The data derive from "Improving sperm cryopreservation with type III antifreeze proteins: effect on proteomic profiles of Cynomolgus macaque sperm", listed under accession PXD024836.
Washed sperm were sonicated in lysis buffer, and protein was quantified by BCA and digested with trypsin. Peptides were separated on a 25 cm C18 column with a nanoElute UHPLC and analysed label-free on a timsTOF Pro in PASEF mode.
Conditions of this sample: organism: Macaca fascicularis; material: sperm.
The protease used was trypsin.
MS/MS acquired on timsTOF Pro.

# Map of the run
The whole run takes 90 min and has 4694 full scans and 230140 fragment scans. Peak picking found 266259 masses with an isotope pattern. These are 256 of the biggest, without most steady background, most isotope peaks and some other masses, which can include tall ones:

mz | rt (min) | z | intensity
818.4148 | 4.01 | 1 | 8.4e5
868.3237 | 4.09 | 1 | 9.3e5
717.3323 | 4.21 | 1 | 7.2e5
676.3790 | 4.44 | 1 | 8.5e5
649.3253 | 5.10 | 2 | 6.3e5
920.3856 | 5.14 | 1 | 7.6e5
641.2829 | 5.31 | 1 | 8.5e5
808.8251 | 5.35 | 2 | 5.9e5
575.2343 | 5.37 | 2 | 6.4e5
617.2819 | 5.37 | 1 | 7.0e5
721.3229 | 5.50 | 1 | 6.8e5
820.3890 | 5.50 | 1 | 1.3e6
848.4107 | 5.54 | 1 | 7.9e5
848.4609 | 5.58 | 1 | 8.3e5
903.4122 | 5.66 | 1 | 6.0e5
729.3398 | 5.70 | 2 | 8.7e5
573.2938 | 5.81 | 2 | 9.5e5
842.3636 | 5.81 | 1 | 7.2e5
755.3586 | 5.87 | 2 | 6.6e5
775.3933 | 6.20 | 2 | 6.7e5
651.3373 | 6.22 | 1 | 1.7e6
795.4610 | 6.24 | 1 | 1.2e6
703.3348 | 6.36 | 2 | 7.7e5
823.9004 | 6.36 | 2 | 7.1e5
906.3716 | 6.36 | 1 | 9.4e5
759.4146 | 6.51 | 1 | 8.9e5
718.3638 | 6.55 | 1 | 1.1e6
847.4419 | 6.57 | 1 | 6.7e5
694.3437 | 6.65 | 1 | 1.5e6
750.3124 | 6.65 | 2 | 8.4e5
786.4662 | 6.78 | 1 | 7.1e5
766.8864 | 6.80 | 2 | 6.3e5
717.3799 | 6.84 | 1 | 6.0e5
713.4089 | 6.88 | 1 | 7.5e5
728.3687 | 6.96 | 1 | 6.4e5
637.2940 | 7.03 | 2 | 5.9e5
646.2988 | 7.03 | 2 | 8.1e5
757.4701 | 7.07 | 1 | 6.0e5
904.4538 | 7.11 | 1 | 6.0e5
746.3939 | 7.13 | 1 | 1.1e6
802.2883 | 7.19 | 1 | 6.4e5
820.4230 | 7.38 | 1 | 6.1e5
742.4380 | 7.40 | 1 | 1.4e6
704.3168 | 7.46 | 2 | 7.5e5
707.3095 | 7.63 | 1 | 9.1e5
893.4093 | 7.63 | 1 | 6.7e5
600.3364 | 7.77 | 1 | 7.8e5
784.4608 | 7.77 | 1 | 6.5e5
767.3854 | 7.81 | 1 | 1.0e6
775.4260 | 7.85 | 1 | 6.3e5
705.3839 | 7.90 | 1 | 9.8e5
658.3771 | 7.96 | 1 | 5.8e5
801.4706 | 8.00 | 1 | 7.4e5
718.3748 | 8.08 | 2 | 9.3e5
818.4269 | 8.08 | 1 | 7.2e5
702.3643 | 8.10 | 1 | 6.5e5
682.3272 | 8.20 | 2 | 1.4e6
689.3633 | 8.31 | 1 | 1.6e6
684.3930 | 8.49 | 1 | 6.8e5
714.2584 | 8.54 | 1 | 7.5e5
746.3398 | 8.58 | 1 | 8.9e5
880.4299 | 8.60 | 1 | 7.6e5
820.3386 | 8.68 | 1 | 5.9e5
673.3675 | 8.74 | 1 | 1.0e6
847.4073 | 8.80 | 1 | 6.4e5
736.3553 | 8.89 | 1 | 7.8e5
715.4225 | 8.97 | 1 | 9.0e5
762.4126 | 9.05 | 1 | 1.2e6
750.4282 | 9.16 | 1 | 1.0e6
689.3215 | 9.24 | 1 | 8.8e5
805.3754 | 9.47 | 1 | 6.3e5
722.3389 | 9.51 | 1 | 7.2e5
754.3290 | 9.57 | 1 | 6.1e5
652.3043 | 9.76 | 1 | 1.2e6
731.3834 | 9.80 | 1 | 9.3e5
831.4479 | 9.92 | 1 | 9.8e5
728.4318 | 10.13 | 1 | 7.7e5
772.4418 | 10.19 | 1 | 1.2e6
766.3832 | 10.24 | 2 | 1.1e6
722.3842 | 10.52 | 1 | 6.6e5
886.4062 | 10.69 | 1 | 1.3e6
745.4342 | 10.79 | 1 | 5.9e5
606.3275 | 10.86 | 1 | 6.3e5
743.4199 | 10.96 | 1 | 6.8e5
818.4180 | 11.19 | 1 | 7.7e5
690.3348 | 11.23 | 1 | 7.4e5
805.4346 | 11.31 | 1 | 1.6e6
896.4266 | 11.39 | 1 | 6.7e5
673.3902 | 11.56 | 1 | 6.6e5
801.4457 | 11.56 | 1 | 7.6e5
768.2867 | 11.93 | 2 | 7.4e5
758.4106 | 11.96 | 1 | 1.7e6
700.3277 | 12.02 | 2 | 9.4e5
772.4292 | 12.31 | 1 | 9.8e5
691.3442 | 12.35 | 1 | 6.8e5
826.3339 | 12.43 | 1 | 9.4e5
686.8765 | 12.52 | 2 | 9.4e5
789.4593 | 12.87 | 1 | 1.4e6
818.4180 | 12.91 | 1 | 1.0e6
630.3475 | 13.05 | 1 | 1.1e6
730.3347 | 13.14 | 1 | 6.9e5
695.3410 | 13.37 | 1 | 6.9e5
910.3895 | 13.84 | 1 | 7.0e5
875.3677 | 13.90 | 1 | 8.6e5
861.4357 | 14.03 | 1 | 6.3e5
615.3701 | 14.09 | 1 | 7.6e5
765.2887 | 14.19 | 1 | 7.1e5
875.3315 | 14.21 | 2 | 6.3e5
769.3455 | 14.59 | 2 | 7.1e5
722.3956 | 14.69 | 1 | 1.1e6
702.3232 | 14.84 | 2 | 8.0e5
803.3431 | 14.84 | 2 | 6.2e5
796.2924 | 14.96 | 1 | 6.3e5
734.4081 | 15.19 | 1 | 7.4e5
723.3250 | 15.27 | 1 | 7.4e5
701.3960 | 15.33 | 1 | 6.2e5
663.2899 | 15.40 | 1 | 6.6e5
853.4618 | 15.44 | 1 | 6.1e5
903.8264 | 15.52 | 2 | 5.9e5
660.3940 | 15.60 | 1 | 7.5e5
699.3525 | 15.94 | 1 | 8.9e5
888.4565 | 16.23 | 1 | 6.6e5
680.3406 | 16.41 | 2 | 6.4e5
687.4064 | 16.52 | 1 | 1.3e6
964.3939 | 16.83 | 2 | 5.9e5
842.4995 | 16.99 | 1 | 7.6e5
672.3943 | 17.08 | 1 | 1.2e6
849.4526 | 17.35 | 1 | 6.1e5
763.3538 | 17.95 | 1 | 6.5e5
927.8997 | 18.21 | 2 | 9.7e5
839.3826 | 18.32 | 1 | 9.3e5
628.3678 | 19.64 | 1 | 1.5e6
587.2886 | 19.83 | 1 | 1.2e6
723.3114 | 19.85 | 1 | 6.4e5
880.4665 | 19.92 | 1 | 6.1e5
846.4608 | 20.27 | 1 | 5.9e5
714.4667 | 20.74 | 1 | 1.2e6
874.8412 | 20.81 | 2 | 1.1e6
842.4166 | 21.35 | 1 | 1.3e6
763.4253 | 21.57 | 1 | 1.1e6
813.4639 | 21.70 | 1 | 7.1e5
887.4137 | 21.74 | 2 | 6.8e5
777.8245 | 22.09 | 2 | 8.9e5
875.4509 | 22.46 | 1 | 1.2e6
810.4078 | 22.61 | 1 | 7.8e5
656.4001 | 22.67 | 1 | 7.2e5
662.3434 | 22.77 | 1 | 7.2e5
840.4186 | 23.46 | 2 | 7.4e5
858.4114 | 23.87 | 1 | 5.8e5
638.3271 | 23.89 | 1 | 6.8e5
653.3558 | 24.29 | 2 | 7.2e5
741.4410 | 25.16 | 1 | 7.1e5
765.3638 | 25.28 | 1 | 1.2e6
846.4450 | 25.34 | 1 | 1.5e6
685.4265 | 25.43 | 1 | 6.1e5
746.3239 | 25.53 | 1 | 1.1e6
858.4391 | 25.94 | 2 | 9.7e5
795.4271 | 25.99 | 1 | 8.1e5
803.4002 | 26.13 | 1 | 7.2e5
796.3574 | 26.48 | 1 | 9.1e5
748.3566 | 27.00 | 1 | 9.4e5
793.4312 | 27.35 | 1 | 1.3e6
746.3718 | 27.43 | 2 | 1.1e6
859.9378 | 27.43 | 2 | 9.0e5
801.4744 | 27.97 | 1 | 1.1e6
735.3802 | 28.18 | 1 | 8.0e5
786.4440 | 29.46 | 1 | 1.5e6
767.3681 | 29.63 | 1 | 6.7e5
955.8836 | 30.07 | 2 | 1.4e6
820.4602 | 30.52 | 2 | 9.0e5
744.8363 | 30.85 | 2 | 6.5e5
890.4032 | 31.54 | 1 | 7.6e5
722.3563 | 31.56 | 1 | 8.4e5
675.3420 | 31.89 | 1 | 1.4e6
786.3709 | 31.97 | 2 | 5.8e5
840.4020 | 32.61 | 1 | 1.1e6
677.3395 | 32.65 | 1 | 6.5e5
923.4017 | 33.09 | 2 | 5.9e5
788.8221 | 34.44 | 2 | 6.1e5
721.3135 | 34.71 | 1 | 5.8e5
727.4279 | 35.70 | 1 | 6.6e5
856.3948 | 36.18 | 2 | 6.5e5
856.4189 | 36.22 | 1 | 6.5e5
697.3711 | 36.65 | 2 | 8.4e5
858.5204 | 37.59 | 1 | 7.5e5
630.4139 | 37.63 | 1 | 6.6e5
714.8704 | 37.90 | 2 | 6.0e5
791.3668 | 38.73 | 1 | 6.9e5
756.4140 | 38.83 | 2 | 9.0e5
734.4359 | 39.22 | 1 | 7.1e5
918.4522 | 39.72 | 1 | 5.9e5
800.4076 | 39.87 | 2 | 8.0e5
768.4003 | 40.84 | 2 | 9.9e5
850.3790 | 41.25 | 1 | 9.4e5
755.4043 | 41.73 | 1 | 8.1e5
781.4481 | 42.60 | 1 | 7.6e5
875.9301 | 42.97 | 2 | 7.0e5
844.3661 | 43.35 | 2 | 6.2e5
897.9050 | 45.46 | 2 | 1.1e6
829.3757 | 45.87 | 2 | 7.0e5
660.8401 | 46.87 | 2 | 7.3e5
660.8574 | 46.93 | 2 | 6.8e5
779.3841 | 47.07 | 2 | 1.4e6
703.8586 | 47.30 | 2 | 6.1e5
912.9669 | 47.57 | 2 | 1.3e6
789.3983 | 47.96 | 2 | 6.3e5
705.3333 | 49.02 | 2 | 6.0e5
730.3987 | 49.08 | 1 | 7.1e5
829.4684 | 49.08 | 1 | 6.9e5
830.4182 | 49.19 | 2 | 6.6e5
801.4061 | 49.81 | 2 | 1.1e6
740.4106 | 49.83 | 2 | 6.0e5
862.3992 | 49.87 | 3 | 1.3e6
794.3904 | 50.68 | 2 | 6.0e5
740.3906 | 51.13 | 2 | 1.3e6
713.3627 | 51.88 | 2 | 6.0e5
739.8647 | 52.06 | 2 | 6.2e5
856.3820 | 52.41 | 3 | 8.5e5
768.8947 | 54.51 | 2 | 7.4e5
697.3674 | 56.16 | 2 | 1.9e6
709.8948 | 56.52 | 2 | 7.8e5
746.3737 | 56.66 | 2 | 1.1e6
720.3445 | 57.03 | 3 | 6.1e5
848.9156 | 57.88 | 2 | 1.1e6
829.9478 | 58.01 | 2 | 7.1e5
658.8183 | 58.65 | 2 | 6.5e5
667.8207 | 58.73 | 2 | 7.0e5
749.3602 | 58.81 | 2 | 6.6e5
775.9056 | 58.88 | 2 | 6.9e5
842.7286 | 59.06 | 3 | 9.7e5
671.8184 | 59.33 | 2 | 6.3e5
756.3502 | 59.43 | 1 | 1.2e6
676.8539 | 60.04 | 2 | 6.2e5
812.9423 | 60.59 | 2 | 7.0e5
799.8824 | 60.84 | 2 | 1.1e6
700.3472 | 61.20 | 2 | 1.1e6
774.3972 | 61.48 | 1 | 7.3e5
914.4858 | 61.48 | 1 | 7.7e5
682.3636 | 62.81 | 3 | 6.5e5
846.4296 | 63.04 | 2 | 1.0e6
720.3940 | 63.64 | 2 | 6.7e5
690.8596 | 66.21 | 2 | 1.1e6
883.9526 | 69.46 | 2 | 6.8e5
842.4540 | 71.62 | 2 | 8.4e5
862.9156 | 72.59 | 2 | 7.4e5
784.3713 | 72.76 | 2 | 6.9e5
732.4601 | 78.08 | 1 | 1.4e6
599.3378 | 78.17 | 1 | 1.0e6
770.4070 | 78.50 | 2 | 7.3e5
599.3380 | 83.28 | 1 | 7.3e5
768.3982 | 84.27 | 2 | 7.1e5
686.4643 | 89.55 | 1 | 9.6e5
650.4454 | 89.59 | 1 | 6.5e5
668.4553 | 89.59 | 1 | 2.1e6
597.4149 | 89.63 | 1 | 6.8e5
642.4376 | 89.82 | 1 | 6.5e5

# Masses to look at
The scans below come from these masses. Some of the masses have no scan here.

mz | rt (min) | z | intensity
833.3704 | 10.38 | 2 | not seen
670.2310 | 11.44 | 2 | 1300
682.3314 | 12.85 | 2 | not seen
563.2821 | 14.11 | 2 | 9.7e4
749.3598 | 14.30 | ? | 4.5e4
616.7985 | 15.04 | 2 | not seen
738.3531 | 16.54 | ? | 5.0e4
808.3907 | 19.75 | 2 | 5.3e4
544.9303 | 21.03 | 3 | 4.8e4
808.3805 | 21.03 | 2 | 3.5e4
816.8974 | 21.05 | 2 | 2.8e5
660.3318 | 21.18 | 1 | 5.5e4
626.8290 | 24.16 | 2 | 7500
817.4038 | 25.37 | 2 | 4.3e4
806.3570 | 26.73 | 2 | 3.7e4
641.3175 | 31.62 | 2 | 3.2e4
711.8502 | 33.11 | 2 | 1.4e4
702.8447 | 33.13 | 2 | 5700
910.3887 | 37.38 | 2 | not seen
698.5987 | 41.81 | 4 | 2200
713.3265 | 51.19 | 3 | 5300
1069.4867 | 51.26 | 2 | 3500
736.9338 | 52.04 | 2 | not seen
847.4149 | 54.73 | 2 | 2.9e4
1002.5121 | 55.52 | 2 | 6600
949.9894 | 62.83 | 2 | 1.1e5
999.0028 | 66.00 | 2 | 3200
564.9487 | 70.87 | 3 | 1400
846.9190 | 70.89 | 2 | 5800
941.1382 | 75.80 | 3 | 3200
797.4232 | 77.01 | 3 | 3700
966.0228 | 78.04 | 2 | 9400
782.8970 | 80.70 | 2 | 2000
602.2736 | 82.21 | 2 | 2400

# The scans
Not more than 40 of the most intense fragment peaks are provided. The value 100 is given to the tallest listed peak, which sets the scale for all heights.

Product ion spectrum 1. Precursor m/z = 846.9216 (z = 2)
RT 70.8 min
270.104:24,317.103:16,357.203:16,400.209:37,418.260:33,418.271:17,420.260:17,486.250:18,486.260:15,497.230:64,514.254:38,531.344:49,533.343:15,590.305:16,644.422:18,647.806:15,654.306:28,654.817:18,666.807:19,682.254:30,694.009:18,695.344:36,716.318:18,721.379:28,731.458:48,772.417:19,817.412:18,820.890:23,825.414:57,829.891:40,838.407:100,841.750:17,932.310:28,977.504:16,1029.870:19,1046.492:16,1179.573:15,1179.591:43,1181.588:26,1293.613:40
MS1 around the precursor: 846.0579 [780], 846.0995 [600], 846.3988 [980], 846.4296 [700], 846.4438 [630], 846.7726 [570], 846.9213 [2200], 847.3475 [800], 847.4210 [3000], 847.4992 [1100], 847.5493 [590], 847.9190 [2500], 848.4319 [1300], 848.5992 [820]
Best hit: K(+43.01)DLNSDMDSILASLK (very likely)
Interpreted peaks: 418.27 y4; 531.34 y5; 644.42 y6; 731.46 y7; 977.50 y9; 1179.59 y11; 590.31 y11++; 1293.61 y12; 400.21 b3; 514.25 b4; 716.32 b6; 695.34 y13-NH3++; 270.10 b2-NH3; 497.23 b4-NH3; 486.26 a4; 838.41 precursor-NH3++

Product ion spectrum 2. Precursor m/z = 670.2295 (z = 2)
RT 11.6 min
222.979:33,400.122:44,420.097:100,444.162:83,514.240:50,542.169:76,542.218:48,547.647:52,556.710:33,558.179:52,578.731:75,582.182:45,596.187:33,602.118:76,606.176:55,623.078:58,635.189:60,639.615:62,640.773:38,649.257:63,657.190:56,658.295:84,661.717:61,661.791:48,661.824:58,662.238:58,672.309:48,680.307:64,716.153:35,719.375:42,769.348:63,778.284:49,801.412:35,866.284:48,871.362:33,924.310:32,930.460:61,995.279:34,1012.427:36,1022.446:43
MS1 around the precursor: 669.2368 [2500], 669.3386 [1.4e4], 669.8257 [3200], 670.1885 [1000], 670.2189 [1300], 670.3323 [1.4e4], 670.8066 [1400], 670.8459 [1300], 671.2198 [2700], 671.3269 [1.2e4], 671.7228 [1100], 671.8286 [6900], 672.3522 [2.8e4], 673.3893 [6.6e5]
Best hit: not identified

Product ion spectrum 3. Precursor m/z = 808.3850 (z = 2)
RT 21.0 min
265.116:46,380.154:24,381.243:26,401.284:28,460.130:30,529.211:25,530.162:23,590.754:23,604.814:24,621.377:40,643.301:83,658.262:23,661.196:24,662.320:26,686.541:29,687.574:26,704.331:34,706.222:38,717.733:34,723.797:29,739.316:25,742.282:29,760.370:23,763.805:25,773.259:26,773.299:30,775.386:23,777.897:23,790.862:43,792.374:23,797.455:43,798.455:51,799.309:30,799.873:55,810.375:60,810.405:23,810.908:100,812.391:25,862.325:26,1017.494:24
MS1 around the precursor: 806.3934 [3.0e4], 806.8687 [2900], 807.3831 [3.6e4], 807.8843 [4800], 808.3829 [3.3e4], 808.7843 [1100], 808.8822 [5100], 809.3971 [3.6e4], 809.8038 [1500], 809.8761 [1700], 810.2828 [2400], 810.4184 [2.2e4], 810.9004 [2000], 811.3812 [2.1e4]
Best hit: unassigned

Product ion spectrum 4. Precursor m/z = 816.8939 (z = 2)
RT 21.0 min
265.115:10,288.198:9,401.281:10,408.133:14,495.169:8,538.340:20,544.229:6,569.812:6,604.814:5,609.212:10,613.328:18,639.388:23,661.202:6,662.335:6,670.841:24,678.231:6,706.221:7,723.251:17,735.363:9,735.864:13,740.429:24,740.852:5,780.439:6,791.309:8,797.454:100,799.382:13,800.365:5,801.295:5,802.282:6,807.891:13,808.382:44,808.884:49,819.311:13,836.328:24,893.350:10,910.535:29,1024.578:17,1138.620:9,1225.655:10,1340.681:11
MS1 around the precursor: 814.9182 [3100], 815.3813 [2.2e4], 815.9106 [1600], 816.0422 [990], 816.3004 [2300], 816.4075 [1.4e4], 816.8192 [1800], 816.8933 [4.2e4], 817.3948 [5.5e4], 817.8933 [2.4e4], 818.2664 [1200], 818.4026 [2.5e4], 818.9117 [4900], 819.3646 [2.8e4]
Best hit: YEDSNNLGTTHLLR (near certain)
Interpreted peaks: 288.20 y2; 401.28 y3; 538.34 y4; 639.39 y5; 740.43 y6; 797.45 y7; 910.54 y8; 1024.58 y9; 1138.62 y10; 569.81 y10++; 1225.66 y11; 613.33 y11++; 1340.68 y12; 670.84 y12++; 735.36 y13++; 408.13 b3; 495.17 b4; 609.21 b5; 723.25 b6; 836.33 b7; 893.35 b8; 780.44 y7-NH3; 604.81 y11-NH3++; 662.34 y12-NH3++; 706.22 b6-NH3; 819.31 b7-NH3; 265.12 a2; 807.89 precursor-H2O++; 808.38 precursor-NH3++; 735.86 y13++ iso1; 808.88 precursor-NH3++ iso1

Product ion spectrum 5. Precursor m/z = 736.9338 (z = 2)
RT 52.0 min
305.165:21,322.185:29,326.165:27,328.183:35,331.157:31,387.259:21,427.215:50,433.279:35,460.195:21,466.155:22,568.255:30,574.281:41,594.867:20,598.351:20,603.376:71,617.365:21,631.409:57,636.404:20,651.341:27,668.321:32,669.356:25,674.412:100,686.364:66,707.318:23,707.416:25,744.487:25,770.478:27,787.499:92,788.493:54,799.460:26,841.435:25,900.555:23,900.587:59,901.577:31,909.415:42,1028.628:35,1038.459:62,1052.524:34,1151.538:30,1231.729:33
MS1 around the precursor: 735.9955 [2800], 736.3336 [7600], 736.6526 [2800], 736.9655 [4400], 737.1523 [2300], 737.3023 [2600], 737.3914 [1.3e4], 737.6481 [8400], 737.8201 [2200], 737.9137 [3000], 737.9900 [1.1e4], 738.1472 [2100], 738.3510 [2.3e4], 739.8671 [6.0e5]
Best hit: LETTQLLAK(+43.01)AITK (long shot)
Interpreted peaks: 603.38 y5; 674.41 y6; 787.50 y7; 900.59 y8; 1028.63 y9; 686.36 b6; 799.46 b7; 770.48 y7-NH3; 326.17 b3-H2O; 427.22 b4-H2O; 669.36 b6-NH3; 331.16 int TTQ; 460.20 int ETTQ

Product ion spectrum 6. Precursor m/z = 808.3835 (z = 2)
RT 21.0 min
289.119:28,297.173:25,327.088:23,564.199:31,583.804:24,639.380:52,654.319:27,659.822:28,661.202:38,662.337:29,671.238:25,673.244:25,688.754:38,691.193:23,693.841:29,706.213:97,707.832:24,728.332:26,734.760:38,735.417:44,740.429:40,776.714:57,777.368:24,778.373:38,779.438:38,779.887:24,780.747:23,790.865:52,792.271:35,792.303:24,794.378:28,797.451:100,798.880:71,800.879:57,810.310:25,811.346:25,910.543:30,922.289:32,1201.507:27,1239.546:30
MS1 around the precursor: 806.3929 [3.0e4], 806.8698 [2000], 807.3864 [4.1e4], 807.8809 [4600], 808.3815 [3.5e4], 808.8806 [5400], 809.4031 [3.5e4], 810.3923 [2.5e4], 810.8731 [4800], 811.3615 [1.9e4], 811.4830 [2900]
Best hit: YEDSNN(-17.03)LGTTHLLR (long shot); alternatively YEDSN(-17.03)NLGTTHLLR (long shot)
The fragments leave the site open.
Interpreted peaks (top candidate): 740.43 y6; 797.45 y7; 910.54 y8; 662.34 y12++; 779.44 y7-H2O

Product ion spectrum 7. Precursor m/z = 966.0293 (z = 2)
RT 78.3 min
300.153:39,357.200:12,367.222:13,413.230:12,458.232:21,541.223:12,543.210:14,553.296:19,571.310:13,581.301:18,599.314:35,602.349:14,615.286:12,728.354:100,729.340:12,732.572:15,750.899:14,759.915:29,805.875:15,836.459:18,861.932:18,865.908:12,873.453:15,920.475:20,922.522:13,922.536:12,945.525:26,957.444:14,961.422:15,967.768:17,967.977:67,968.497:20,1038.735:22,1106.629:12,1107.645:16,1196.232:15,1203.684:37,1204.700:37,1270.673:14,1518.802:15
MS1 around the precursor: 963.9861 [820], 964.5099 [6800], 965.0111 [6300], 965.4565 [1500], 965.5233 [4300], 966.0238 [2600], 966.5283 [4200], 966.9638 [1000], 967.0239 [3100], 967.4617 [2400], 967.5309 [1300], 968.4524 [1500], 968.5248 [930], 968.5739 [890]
Best hit: ELGIWEPLAVKLQTYK(+43.01) (long shot); alternatively ELGIWEPLAVK(+43.01)LQTYK (long shot)
The fragments leave the site open.
Interpreted peaks (top candidate): 922.54 y7; 1203.68 y10; 602.35 y10++; 1518.80 y12; 759.92 y12++; 300.15 b3; 413.23 b4; 599.31 b5; 728.35 b6; 750.90 y12-H2O++; 836.46 y14-NH3++; 581.30 b5-H2O; 920.48 b8-H2O

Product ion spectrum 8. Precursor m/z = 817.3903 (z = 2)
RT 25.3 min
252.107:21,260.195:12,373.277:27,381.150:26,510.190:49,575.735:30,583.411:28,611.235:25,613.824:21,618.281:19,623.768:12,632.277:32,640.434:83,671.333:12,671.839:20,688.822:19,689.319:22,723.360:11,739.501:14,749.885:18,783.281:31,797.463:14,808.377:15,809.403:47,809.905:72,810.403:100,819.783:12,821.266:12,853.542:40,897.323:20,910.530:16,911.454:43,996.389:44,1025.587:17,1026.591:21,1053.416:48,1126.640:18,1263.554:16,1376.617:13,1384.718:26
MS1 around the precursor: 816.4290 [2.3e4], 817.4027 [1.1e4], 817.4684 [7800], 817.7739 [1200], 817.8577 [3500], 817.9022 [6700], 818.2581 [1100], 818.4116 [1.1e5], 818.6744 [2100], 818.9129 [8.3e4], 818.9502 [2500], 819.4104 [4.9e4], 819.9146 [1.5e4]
Best hit: YEDSNN(+0.98)LGTTHLLR (long shot); alternatively YEDSN(+0.98)NLGTTHLLR (long shot)
The fragments leave the site open.
Interpreted peaks (top candidate): 797.46 y7; 910.53 y8; 1025.59 y9; 613.82 y11++; 671.33 y12++; 808.38 precursor-H2O++; 671.84 y12++ iso1; 1026.59 y9 iso1

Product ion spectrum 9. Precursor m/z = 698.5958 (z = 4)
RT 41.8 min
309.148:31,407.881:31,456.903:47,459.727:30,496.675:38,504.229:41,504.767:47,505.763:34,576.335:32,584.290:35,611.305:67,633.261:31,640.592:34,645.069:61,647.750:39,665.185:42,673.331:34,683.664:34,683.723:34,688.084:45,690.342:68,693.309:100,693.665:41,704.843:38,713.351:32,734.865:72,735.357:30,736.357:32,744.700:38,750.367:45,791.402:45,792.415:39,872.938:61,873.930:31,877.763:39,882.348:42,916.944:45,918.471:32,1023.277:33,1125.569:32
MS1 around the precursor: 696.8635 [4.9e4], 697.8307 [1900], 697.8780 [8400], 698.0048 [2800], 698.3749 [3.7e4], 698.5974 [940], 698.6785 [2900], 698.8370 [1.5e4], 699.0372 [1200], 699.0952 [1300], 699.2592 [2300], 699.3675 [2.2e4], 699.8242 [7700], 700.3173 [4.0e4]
Best hit: TPQSIYGK(+43.01)EYITFPDHRPDQISR (long shot)
Interpreted peaks: 504.77 y8++; 734.87 y12++; 791.40 y13++; 872.94 y14++; 673.33 y22++++; 690.34 b6; 918.47 b8

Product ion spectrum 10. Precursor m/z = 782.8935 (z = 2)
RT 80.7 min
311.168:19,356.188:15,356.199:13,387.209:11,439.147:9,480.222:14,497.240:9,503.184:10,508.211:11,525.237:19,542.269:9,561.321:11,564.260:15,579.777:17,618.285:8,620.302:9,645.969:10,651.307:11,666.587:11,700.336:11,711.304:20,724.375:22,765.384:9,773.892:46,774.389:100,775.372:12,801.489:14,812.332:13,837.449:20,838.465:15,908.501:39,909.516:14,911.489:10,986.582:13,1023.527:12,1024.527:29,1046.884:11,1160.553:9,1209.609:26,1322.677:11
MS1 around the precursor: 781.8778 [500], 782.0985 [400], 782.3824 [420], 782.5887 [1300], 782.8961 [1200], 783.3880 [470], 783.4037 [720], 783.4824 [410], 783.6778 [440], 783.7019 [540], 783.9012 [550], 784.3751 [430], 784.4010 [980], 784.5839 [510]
Best hit: QNLWDALYTALEK (near certain)
Interpreted peaks: 561.32 y5; 724.38 y6; 837.45 y7; 908.50 y8; 1023.53 y9; 1209.61 y10; 1322.68 y11; 356.19 b3; 542.27 b4; 525.24 b4-NH3; 711.30 b6-NH3; 773.89 precursor-H2O++; 774.39 precursor-NH3++

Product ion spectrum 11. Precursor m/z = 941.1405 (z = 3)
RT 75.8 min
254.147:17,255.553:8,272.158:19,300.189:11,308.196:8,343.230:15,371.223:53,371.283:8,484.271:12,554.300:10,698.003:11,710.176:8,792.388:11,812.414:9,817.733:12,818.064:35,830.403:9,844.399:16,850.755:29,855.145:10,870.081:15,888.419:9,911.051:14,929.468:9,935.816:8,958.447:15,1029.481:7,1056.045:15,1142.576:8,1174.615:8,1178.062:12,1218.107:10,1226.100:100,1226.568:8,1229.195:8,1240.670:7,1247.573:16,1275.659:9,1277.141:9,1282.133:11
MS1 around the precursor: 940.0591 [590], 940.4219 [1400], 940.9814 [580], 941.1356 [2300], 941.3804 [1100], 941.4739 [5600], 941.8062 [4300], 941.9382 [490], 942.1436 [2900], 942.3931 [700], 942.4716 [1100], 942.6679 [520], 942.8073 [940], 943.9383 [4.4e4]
Best hit: ATVVPEDVSEVIFGHVLAAGC(+57.02)GQNPVR (very likely)
Interpreted peaks: 830.40 y7; 958.45 y9; 1029.48 y10; 1142.58 y11; 1275.66 y24++; 850.76 y24+++; 272.16 b3; 371.22 b4; 1226.10 b24++; 254.15 b3-H2O; 343.23 a4; 300.19 int TVV

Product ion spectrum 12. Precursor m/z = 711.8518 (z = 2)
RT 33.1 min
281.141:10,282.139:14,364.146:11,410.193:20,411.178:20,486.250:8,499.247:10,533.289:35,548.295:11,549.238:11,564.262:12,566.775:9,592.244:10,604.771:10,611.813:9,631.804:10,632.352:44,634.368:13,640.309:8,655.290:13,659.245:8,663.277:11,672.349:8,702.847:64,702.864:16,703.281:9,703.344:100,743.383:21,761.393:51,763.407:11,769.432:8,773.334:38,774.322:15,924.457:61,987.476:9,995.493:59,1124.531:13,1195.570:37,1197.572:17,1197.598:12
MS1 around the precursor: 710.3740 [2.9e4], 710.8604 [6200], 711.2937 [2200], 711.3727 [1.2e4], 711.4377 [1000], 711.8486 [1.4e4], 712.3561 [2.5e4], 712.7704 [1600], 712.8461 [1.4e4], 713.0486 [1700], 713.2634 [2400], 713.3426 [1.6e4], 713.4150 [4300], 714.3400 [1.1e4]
Best hit: QVAEAYEVLSDAK (near certain)
Interpreted peaks: 533.29 y5; 632.35 y6; 761.39 y7; 924.46 y8; 995.49 y9; 1124.53 y10; 1195.57 y11; 499.25 b5; 743.38 y7-H2O; 282.14 b3-NH3; 410.19 b4-H2O; 411.18 b4-NH3; 773.33 b7-H2O; 774.32 b7-NH3; 702.85 precursor-H2O++; 703.34 precursor-NH3++; 364.15 int EAY

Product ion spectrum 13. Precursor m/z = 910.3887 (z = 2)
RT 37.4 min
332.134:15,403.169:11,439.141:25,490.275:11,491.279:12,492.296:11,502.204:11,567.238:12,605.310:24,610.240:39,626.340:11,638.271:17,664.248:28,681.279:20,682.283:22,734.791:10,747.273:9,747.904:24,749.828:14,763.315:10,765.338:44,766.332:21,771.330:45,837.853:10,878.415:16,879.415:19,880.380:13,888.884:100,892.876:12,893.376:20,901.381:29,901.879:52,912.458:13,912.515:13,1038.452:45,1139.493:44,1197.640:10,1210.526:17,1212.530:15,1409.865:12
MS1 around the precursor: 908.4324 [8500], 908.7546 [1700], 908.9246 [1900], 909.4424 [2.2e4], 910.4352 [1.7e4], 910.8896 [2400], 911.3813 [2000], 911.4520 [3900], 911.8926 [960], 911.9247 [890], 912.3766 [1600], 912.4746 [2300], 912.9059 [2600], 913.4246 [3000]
Best hit: MFC(+57.02)K(+43.01)ATC(+57.02)LC(+57.02)DTEIK (very likely)
Interpreted peaks: 490.28 y4; 605.31 y5; 765.34 y6; 878.42 y7; 1038.45 y8; 1139.49 y9; 1210.53 y10; 771.33 y12++; 439.14 b3; 610.24 b4; 681.28 b5; 664.25 b5-NH3; 901.38 precursor-H2O++; 901.88 precursor-NH3++; 332.13 int C(+57.02)K(+43.01); 403.17 int C(+57.02)K(+43.01)A

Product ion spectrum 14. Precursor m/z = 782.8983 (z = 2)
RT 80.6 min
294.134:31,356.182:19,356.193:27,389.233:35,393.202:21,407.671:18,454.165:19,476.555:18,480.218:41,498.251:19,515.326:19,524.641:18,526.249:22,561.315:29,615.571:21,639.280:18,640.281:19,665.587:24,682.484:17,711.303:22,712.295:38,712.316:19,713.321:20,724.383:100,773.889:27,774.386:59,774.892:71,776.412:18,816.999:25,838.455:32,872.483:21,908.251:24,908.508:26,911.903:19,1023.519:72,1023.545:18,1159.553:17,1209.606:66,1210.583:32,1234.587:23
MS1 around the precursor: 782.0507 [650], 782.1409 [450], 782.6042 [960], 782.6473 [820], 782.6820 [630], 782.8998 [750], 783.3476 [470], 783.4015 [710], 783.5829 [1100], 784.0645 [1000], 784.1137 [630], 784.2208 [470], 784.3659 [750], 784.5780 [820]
Same precursor as scan 10 and at about the same time. Shared peaks include that scan's b3, y5, y6, y8, y9 and y10.
Best hit: QNLWDALYTALEK (near certain)
Interpreted peaks: 389.23 y3; 561.32 y5; 724.38 y6; 908.51 y8; 1023.55 y9; 1209.61 y10; 356.19 b3; 639.28 b5-H2O; 640.28 b5-NH3; 711.30 b6-NH3; 1159.55 b10-NH3; 773.89 precursor-H2O++; 774.39 precursor-NH3++; 774.89 precursor-NH3++ iso1

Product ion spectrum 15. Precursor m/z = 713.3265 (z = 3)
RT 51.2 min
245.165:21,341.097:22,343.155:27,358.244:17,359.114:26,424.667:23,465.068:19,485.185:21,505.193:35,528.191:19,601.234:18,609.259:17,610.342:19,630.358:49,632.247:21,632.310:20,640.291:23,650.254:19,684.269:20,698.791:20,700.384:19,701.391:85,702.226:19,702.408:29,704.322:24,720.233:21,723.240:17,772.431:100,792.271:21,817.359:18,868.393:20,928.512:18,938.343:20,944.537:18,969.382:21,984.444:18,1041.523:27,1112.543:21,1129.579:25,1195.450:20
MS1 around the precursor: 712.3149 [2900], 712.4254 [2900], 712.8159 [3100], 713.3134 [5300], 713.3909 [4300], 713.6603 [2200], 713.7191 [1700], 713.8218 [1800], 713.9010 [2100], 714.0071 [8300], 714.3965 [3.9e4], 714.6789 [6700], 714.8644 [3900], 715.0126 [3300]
Best hit: AAFAEC(+57.02)C(+57.02)QAADK(+43.01)AAC(+57.02)LLPK (toss-up)
Interpreted peaks: 630.36 y5; 701.39 y6; 772.43 y7; 650.25 b6; 938.34 b8; 1195.45 b11; 1041.52 y9-NH3; 632.25 b6-H2O; 792.27 b7-H2O

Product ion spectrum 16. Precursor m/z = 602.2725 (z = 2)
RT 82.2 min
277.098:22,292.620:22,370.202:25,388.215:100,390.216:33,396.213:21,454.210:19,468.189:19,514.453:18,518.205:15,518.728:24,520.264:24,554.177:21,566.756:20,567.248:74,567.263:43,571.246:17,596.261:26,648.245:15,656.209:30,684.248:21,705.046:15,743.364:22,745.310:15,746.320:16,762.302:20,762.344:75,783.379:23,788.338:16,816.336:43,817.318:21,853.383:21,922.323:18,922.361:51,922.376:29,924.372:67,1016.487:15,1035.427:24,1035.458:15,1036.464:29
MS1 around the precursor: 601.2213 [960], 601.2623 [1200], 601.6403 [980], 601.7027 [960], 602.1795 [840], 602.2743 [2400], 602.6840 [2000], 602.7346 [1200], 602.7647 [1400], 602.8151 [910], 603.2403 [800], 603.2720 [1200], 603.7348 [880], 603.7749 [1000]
Best hit: APLC(+57.02)ENMPSGK (near certain)
Interpreted peaks: 388.22 y4; 762.34 y7; 922.38 y8; 1035.46 y9; 566.76 y10++; 571.25 b5; 816.34 b7; 370.20 y4-H2O; 745.31 y7-NH3; 788.34 a7

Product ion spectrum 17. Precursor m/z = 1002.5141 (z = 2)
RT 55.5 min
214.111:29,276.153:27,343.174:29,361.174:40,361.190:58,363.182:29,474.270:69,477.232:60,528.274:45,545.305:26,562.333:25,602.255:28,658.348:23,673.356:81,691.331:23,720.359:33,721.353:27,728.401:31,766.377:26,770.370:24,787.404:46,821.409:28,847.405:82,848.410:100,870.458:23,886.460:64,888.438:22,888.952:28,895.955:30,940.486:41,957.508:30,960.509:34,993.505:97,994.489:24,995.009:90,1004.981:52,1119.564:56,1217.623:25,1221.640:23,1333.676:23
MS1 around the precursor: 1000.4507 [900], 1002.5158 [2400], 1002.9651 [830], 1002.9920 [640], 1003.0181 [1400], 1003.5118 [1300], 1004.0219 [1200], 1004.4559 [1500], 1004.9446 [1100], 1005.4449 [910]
Best hit: NVFIAQNVASLQELGGSEK (near certain)
Interpreted peaks: 276.15 y2; 363.18 y3; 477.23 y5; 847.41 y8; 960.51 y9; 1217.62 y12; 895.96 y17++; 361.19 b3; 474.27 b4; 545.31 b5; 673.36 b6; 787.40 b7; 886.46 b8; 957.51 b9; 721.35 y14-H2O++; 343.17 b3-H2O; 528.27 b5-NH3; 770.37 b7-NH3; 940.49 b9-NH3; 993.51 precursor-H2O++

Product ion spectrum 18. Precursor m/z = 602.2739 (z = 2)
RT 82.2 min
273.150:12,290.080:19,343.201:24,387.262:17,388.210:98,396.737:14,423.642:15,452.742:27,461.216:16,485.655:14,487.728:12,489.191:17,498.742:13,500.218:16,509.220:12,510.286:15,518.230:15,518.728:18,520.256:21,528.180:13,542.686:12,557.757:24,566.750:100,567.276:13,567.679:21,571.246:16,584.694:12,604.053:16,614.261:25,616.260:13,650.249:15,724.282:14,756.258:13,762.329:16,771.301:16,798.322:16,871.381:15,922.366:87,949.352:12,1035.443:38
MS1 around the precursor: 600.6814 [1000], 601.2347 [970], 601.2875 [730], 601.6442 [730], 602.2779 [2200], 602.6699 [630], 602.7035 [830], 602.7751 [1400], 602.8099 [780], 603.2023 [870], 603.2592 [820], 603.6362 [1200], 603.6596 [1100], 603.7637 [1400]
The same precursor as scan 16 and at about the same time. The peaks in common include scan 16's b5, y4, y7, y8, y9 and y10++.
Best hit: APLC(+57.02)ENMPSGK (very likely)
Interpreted peaks: 388.21 y4; 762.33 y7; 922.37 y8; 1035.44 y9; 518.23 y9++; 566.75 y10++; 571.25 b5; 273.15 y3-H2O; 616.26 y6-NH3; 509.22 y9-H2O++; 798.32 b7-H2O; 518.73 y9++ iso1

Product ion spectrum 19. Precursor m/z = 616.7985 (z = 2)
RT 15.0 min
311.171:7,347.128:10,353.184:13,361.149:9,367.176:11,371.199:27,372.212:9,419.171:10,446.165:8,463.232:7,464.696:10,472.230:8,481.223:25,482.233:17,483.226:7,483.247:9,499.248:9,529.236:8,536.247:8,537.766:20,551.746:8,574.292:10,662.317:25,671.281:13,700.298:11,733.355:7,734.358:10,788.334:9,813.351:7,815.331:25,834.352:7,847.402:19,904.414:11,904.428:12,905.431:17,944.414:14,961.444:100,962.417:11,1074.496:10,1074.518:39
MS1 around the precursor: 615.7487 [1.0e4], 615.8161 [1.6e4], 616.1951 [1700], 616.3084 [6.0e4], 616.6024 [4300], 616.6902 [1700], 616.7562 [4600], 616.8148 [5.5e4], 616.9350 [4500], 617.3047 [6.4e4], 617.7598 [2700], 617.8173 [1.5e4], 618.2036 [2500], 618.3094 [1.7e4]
Best hit: SAIGGNAYQHSK (near certain)
Interpreted peaks: 371.20 y3; 499.25 y4; 662.32 y5; 733.36 y6; 367.18 y6++; 847.40 y7; 904.43 y8; 961.44 y9; 481.22 y9++; 1074.52 y10; 537.77 y10++; 734.36 b8; 353.18 y3-H2O; 944.41 y9-NH3; 472.23 y9-H2O++; 311.17 b4-H2O; 482.23 b6-H2O; 483.23 b6-NH3

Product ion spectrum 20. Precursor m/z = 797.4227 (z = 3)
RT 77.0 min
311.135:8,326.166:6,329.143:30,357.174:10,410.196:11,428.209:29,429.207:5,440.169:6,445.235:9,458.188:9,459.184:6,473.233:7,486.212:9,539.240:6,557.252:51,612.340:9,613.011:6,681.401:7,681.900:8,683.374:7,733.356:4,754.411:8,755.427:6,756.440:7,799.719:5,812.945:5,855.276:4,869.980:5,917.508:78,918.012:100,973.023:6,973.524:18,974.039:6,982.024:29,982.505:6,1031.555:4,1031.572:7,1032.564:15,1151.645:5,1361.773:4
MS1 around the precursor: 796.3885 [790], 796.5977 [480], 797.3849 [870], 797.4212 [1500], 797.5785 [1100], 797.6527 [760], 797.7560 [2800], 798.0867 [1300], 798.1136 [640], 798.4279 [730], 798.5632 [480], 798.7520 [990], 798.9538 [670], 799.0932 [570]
Best hit: ADAAVEPIDFPIAPVHAVSMVLK (toss-up)
Interpreted peaks: 1151.65 y11; 1361.77 y13; 681.40 y13++; 917.51 y17++; 982.02 y18++; 1031.57 y19++; 329.14 b4; 428.21 b5; 557.25 b6; 973.02 y18-H2O++; 973.52 y18-NH3++; 311.14 b4-H2O; 410.20 b5-H2O; 539.24 b6-H2O; 326.17 int VEP; 357.17 int DAAV; 473.23 int PIDF; 681.90 y13++ iso1; 918.01 y17++ iso1

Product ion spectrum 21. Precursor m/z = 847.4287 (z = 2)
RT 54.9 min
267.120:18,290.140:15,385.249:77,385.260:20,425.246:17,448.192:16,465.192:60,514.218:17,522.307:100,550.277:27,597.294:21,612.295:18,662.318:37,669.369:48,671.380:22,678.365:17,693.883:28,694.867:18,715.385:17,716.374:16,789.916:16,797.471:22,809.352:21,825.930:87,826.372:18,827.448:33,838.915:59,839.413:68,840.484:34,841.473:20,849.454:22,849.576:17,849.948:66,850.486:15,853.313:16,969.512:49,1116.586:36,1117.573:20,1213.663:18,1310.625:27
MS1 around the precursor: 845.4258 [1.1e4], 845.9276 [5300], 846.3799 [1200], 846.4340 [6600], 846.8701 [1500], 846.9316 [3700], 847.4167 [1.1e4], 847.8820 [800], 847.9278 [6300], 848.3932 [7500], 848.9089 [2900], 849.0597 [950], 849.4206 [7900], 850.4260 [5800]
Best hit: TYAEIFEK(+43.01)FHPIR (very likely)
Interpreted peaks: 385.26 y3; 522.31 y4; 669.37 y5; 840.48 y6; 969.51 y7; 1116.59 y8; 715.39 y11++; 465.19 b4; 550.28 y8-NH3++; 838.92 precursor-NH3++; 839.41 precursor-NH3++ iso1

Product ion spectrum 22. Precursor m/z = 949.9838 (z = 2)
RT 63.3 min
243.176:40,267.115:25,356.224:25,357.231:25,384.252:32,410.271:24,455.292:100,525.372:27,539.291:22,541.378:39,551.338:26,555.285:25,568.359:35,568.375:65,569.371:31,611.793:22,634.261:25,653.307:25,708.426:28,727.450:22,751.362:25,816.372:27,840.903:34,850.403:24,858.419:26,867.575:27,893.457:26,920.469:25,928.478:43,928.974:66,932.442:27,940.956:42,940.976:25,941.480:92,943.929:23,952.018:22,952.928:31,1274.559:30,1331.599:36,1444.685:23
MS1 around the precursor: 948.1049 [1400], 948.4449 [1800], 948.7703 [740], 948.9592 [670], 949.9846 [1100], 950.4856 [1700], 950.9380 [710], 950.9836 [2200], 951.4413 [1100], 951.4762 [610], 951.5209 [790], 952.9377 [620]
Best hit: IAK(+43.01)VLGTEDLYDYIDK (long shot)
Interpreted peaks: 653.31 y5; 816.37 y6; 1274.56 y10; 1331.60 y11; 1444.69 y12; 893.46 y15++; 356.22 b3; 455.29 b4; 568.38 b5; 708.43 b7-H2O; 940.98 precursor-H2O++; 941.48 precursor-NH3++

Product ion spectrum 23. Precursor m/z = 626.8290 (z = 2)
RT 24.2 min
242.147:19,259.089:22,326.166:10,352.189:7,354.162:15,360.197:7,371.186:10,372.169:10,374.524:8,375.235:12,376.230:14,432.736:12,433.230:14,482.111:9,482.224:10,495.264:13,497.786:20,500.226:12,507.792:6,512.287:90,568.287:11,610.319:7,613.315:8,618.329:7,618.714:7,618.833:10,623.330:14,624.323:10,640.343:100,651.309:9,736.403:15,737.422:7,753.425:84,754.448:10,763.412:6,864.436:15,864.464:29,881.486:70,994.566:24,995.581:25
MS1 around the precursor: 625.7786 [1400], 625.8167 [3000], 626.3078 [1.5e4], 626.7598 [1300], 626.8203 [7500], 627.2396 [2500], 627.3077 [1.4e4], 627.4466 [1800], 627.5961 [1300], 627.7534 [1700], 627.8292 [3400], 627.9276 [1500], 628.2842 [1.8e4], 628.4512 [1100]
Best hit: EELQLQHSLR (near certain)
Interpreted peaks: 375.24 y3; 512.29 y4; 640.34 y5; 753.43 y6; 881.49 y7; 994.57 y8; 497.79 y8++; 259.09 b2; 372.17 b3; 500.23 b4; 613.32 b5; 495.26 y4-NH3; 736.40 y6-NH3; 864.46 y7-NH3; 432.74 y7-NH3++; 354.16 b3-H2O; 482.22 b4-H2O; 242.15 int LQ; 371.19 int ELQ

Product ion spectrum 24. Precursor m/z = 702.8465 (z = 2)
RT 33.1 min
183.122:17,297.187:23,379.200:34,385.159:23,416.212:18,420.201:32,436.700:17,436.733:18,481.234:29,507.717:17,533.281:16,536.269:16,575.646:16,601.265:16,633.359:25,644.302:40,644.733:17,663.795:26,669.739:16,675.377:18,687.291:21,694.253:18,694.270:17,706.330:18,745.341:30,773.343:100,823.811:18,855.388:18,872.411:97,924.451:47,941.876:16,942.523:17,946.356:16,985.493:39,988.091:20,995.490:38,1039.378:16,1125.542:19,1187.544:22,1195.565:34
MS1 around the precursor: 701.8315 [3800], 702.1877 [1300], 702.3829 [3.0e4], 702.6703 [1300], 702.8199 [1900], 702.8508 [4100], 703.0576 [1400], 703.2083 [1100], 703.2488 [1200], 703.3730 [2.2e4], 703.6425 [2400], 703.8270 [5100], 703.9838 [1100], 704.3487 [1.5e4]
Best hit: QVAE(-18.01)AYEVLSDAK (toss-up)
Interpreted peaks: 420.20 y4; 533.28 y5; 924.45 y8; 995.49 y9; 481.23 b5; 644.30 b6; 773.34 b7; 872.41 b8; 985.49 b9; 1187.54 b11; 855.39 b8-NH3; 745.34 a7

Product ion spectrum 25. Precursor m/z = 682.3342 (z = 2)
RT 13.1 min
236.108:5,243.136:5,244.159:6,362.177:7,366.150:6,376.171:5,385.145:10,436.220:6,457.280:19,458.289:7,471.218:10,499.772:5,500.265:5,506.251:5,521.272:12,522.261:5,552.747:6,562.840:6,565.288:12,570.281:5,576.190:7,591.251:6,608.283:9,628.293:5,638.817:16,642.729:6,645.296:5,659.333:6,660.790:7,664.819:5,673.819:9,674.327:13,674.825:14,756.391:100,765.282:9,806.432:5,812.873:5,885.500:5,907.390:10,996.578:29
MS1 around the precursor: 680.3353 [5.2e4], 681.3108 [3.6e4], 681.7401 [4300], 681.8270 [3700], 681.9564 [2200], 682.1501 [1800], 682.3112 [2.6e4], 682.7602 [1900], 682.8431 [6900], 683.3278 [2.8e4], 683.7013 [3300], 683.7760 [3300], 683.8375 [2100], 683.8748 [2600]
Best hit: SFMNKPSDGRPK (very likely)
Interpreted peaks: 244.16 y2; 457.28 y4; 659.33 y6; 756.39 y7; 499.77 y9++; 565.29 y10++; 638.82 y11++; 366.15 b3; 608.28 b5; 907.39 b8; 591.25 b5-NH3; 673.82 precursor-NH3++; 674.33 precursor-NH3++ iso1; 674.83 precursor-NH3++ iso2

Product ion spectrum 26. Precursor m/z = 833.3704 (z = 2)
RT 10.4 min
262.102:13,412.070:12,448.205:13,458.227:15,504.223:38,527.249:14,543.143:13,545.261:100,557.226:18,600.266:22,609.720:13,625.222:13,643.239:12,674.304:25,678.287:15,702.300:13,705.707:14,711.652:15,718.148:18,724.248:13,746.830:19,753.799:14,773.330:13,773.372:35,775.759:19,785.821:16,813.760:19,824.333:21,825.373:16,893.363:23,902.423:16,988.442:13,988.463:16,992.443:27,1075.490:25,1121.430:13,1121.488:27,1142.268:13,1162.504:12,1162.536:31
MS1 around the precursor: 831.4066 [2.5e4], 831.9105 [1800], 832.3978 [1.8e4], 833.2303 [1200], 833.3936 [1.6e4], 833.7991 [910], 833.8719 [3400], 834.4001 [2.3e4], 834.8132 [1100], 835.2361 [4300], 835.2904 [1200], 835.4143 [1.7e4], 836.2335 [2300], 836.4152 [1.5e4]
Best hit: SSSLESSSQVEPGTDR (very likely)
Interpreted peaks: 448.21 y4; 545.26 y5; 674.30 y6; 773.37 y7; 988.46 y9; 1075.49 y10; 1162.54 y11; 262.10 b3; 504.22 b5; 678.29 b7; 893.36 b9; 992.44 b10; 1121.49 b11; 527.25 y5-H2O

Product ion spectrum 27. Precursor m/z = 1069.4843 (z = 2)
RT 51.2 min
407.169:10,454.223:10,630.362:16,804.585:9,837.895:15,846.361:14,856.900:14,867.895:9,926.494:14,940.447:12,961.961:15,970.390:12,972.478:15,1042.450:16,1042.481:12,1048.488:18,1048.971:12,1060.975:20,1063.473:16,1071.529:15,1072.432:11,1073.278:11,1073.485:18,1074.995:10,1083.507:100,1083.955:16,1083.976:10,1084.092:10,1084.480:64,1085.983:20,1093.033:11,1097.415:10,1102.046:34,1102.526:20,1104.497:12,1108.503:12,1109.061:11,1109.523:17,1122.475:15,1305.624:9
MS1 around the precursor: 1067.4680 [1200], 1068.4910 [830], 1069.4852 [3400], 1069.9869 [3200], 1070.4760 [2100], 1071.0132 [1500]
Best hit: AAFAEC(+57.02)C(+57.02)QAADKAAC(+57.02)LLPK(+43.01) (long shot); alternatively AAFAEC(+57.02)C(+57.02)QAADK(+43.01)AAC(+57.02)LLPK (long shot)
The fragments leave the site open.
Interpreted peaks (top candidate): 1060.98 precursor-NH3++

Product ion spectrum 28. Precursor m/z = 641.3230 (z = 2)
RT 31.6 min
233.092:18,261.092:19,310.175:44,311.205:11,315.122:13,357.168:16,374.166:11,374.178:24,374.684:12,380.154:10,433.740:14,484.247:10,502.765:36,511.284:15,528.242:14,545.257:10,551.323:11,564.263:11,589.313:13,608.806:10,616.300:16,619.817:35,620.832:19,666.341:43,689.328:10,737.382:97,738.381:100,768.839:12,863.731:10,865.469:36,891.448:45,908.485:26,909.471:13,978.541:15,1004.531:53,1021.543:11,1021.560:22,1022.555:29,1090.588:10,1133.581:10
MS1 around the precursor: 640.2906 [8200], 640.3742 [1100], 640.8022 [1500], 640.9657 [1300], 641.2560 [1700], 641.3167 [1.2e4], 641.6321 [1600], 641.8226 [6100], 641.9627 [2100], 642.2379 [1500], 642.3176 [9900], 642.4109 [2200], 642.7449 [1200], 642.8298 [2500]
Best hit: MELK(+43.01)ADQLYK (very likely)
Interpreted peaks: 310.18 y2; 551.32 y4; 666.34 y5; 737.38 y6; 908.49 y7; 1021.56 y8; 511.28 y8++; 261.09 b2; 374.18 b3; 891.45 y7-NH3; 1004.53 y8-NH3; 502.77 y8-NH3++; 1133.58 y9-NH3; 528.24 b4-NH3; 357.17 b6-H2O++; 233.09 a2

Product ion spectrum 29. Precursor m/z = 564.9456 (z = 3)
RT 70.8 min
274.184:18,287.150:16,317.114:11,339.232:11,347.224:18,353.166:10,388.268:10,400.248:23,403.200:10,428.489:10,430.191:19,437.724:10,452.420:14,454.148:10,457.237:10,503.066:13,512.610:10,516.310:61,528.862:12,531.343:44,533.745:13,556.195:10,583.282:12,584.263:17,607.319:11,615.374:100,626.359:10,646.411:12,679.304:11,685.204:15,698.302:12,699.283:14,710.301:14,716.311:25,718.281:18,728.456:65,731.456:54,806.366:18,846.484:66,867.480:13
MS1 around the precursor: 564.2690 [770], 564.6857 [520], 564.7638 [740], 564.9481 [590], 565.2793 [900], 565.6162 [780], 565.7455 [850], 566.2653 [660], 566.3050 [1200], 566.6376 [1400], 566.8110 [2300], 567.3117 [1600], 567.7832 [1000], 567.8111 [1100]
Best hit: K(+43.01)DLNSDMDSILASLK (long shot)
Interpreted peaks: 347.22 y3; 531.34 y5; 731.46 y7; 846.48 y8; 716.31 b6; 400.25 y4-H2O; 583.28 b5-H2O; 584.26 b5-NH3; 698.30 b6-H2O; 699.28 b6-NH3; 430.19 int DLNS

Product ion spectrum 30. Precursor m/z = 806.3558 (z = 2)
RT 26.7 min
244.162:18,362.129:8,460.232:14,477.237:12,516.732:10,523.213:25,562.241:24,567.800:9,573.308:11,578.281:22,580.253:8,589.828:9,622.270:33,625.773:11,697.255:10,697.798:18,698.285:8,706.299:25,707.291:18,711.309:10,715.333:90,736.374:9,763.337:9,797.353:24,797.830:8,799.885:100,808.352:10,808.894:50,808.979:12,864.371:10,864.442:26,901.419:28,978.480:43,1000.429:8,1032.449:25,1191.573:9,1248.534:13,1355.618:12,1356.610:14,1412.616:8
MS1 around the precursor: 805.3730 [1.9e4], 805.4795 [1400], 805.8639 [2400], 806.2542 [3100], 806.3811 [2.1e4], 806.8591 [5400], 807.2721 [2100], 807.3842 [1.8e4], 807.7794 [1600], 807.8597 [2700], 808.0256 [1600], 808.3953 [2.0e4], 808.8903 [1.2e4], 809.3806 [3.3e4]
Best hit: SIYSEMWHTQSSR (near certain)
Interpreted peaks: 477.24 y4; 578.28 y5; 715.33 y6; 901.42 y7; 1032.45 y8; 516.73 y8++; 1248.53 y10; 706.30 y11++; 580.25 b5; 697.80 y11-NH3++; 562.24 b5-H2O; 797.35 precursor-H2O++; 797.83 precursor-NH3++

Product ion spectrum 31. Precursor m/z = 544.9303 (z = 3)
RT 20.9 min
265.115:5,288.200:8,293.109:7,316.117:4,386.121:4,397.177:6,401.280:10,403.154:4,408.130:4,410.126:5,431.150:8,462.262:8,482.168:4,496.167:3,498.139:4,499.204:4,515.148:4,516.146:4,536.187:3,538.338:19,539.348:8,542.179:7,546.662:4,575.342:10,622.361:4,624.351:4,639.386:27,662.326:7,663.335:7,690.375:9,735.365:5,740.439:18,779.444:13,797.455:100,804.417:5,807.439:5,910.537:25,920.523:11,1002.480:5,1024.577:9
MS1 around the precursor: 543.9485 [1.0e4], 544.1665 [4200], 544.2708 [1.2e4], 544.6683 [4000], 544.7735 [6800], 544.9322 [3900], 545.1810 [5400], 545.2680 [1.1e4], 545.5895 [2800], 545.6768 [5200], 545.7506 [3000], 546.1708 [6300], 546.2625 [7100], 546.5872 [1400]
Same neutral mass as scan 4, in a different charge state and at about the same time. Shared peaks include that scan's y3, y4, y5, y6, y7, y8, y9 and y13++.
Best hit: YEDSNNLGTTHLLR (near certain)
Interpreted peaks: 288.20 y2; 401.28 y3; 538.34 y4; 639.39 y5; 740.44 y6; 797.46 y7; 910.54 y8; 1024.58 y9; 735.37 y13++; 293.11 b2; 408.13 b3; 622.36 y5-NH3; 779.44 y7-H2O; 662.33 y12-NH3++; 265.12 a2; 397.18 int GTTH; 431.15 int DSNN

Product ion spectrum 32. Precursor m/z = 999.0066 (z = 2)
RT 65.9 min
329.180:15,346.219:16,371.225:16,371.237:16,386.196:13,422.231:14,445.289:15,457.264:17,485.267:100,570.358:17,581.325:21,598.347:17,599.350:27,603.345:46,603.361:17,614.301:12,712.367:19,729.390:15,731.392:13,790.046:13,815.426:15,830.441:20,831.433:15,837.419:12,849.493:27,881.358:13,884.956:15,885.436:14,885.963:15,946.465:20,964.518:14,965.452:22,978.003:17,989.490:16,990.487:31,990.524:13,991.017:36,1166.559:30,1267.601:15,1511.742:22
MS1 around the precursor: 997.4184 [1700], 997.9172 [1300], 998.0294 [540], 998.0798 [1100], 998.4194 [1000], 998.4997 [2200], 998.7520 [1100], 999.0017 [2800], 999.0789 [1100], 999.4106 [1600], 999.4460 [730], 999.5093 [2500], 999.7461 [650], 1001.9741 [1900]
Best hit: KVIEEMNTSFWKSIER (toss-up)
Interpreted peaks: 885.44 y14++; 599.35 b5; 581.33 b5-H2O; 712.37 b6-H2O; 990.49 precursor-NH3++

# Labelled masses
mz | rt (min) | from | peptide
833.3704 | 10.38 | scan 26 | SSSLESSSQVEPGTDR
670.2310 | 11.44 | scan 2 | unknown
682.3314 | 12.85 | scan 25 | SFMNKPSDGRPK
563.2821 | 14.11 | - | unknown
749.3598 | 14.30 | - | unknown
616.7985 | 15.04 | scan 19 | SAIGGNAYQHSK
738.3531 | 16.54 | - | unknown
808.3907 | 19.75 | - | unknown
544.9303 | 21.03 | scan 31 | YEDSNNLGTTHLLR
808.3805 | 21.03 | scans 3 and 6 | YEDSNN(-17.03)LGTTHLLR (only a guess)
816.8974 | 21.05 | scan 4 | YEDSNNLGTTHLLR
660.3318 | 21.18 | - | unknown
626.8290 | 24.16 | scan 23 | EELQLQHSLR
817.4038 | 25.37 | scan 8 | YEDSNN(+0.98)LGTTHLLR (only a guess)
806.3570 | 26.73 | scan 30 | SIYSEMWHTQSSR
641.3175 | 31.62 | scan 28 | MELK(+43.01)ADQLYK
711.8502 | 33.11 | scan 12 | QVAEAYEVLSDAK
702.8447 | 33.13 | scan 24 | QVAE(-18.01)AYEVLSDAK (only a guess)
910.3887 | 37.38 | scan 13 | MFC(+57.02)K(+43.01)ATC(+57.02)LC(+57.02)DTEIK
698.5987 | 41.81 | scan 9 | TPQSIYGK(+43.01)EYITFPDHRPDQISR (only a guess)
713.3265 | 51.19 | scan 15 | AAFAEC(+57.02)C(+57.02)QAADK(+43.01)AAC(+57.02)LLPK (only a guess)
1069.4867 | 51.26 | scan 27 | AAFAEC(+57.02)C(+57.02)QAADKAAC(+57.02)LLPK(+43.01) (only a guess)
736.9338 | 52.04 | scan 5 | LETTQLLAK(+43.01)AITK (only a guess)
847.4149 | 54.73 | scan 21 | TYAEIFEK(+43.01)FHPIR
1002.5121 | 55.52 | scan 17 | NVFIAQNVASLQELGGSEK
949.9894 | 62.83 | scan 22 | IAK(+43.01)VLGTEDLYDYIDK (only a guess)
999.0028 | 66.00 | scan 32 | KVIEEMNTSFWKSIER (uncertain)
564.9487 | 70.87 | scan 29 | K(+43.01)DLNSDMDSILASLK (only a guess)
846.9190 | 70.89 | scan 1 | K(+43.01)DLNSDMDSILASLK
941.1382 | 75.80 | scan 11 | ATVVPEDVSEVIFGHVLAAGC(+57.02)GQNPVR
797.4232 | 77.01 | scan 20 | ADAAVEPIDFPIAPVHAVSMVLK (uncertain)
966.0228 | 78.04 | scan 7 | ELGIWEPLAVKLQTYK(+43.01) (only a guess)
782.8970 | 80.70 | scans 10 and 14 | QNLWDALYTALEK
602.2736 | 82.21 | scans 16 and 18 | APLC(+57.02)ENMPSGK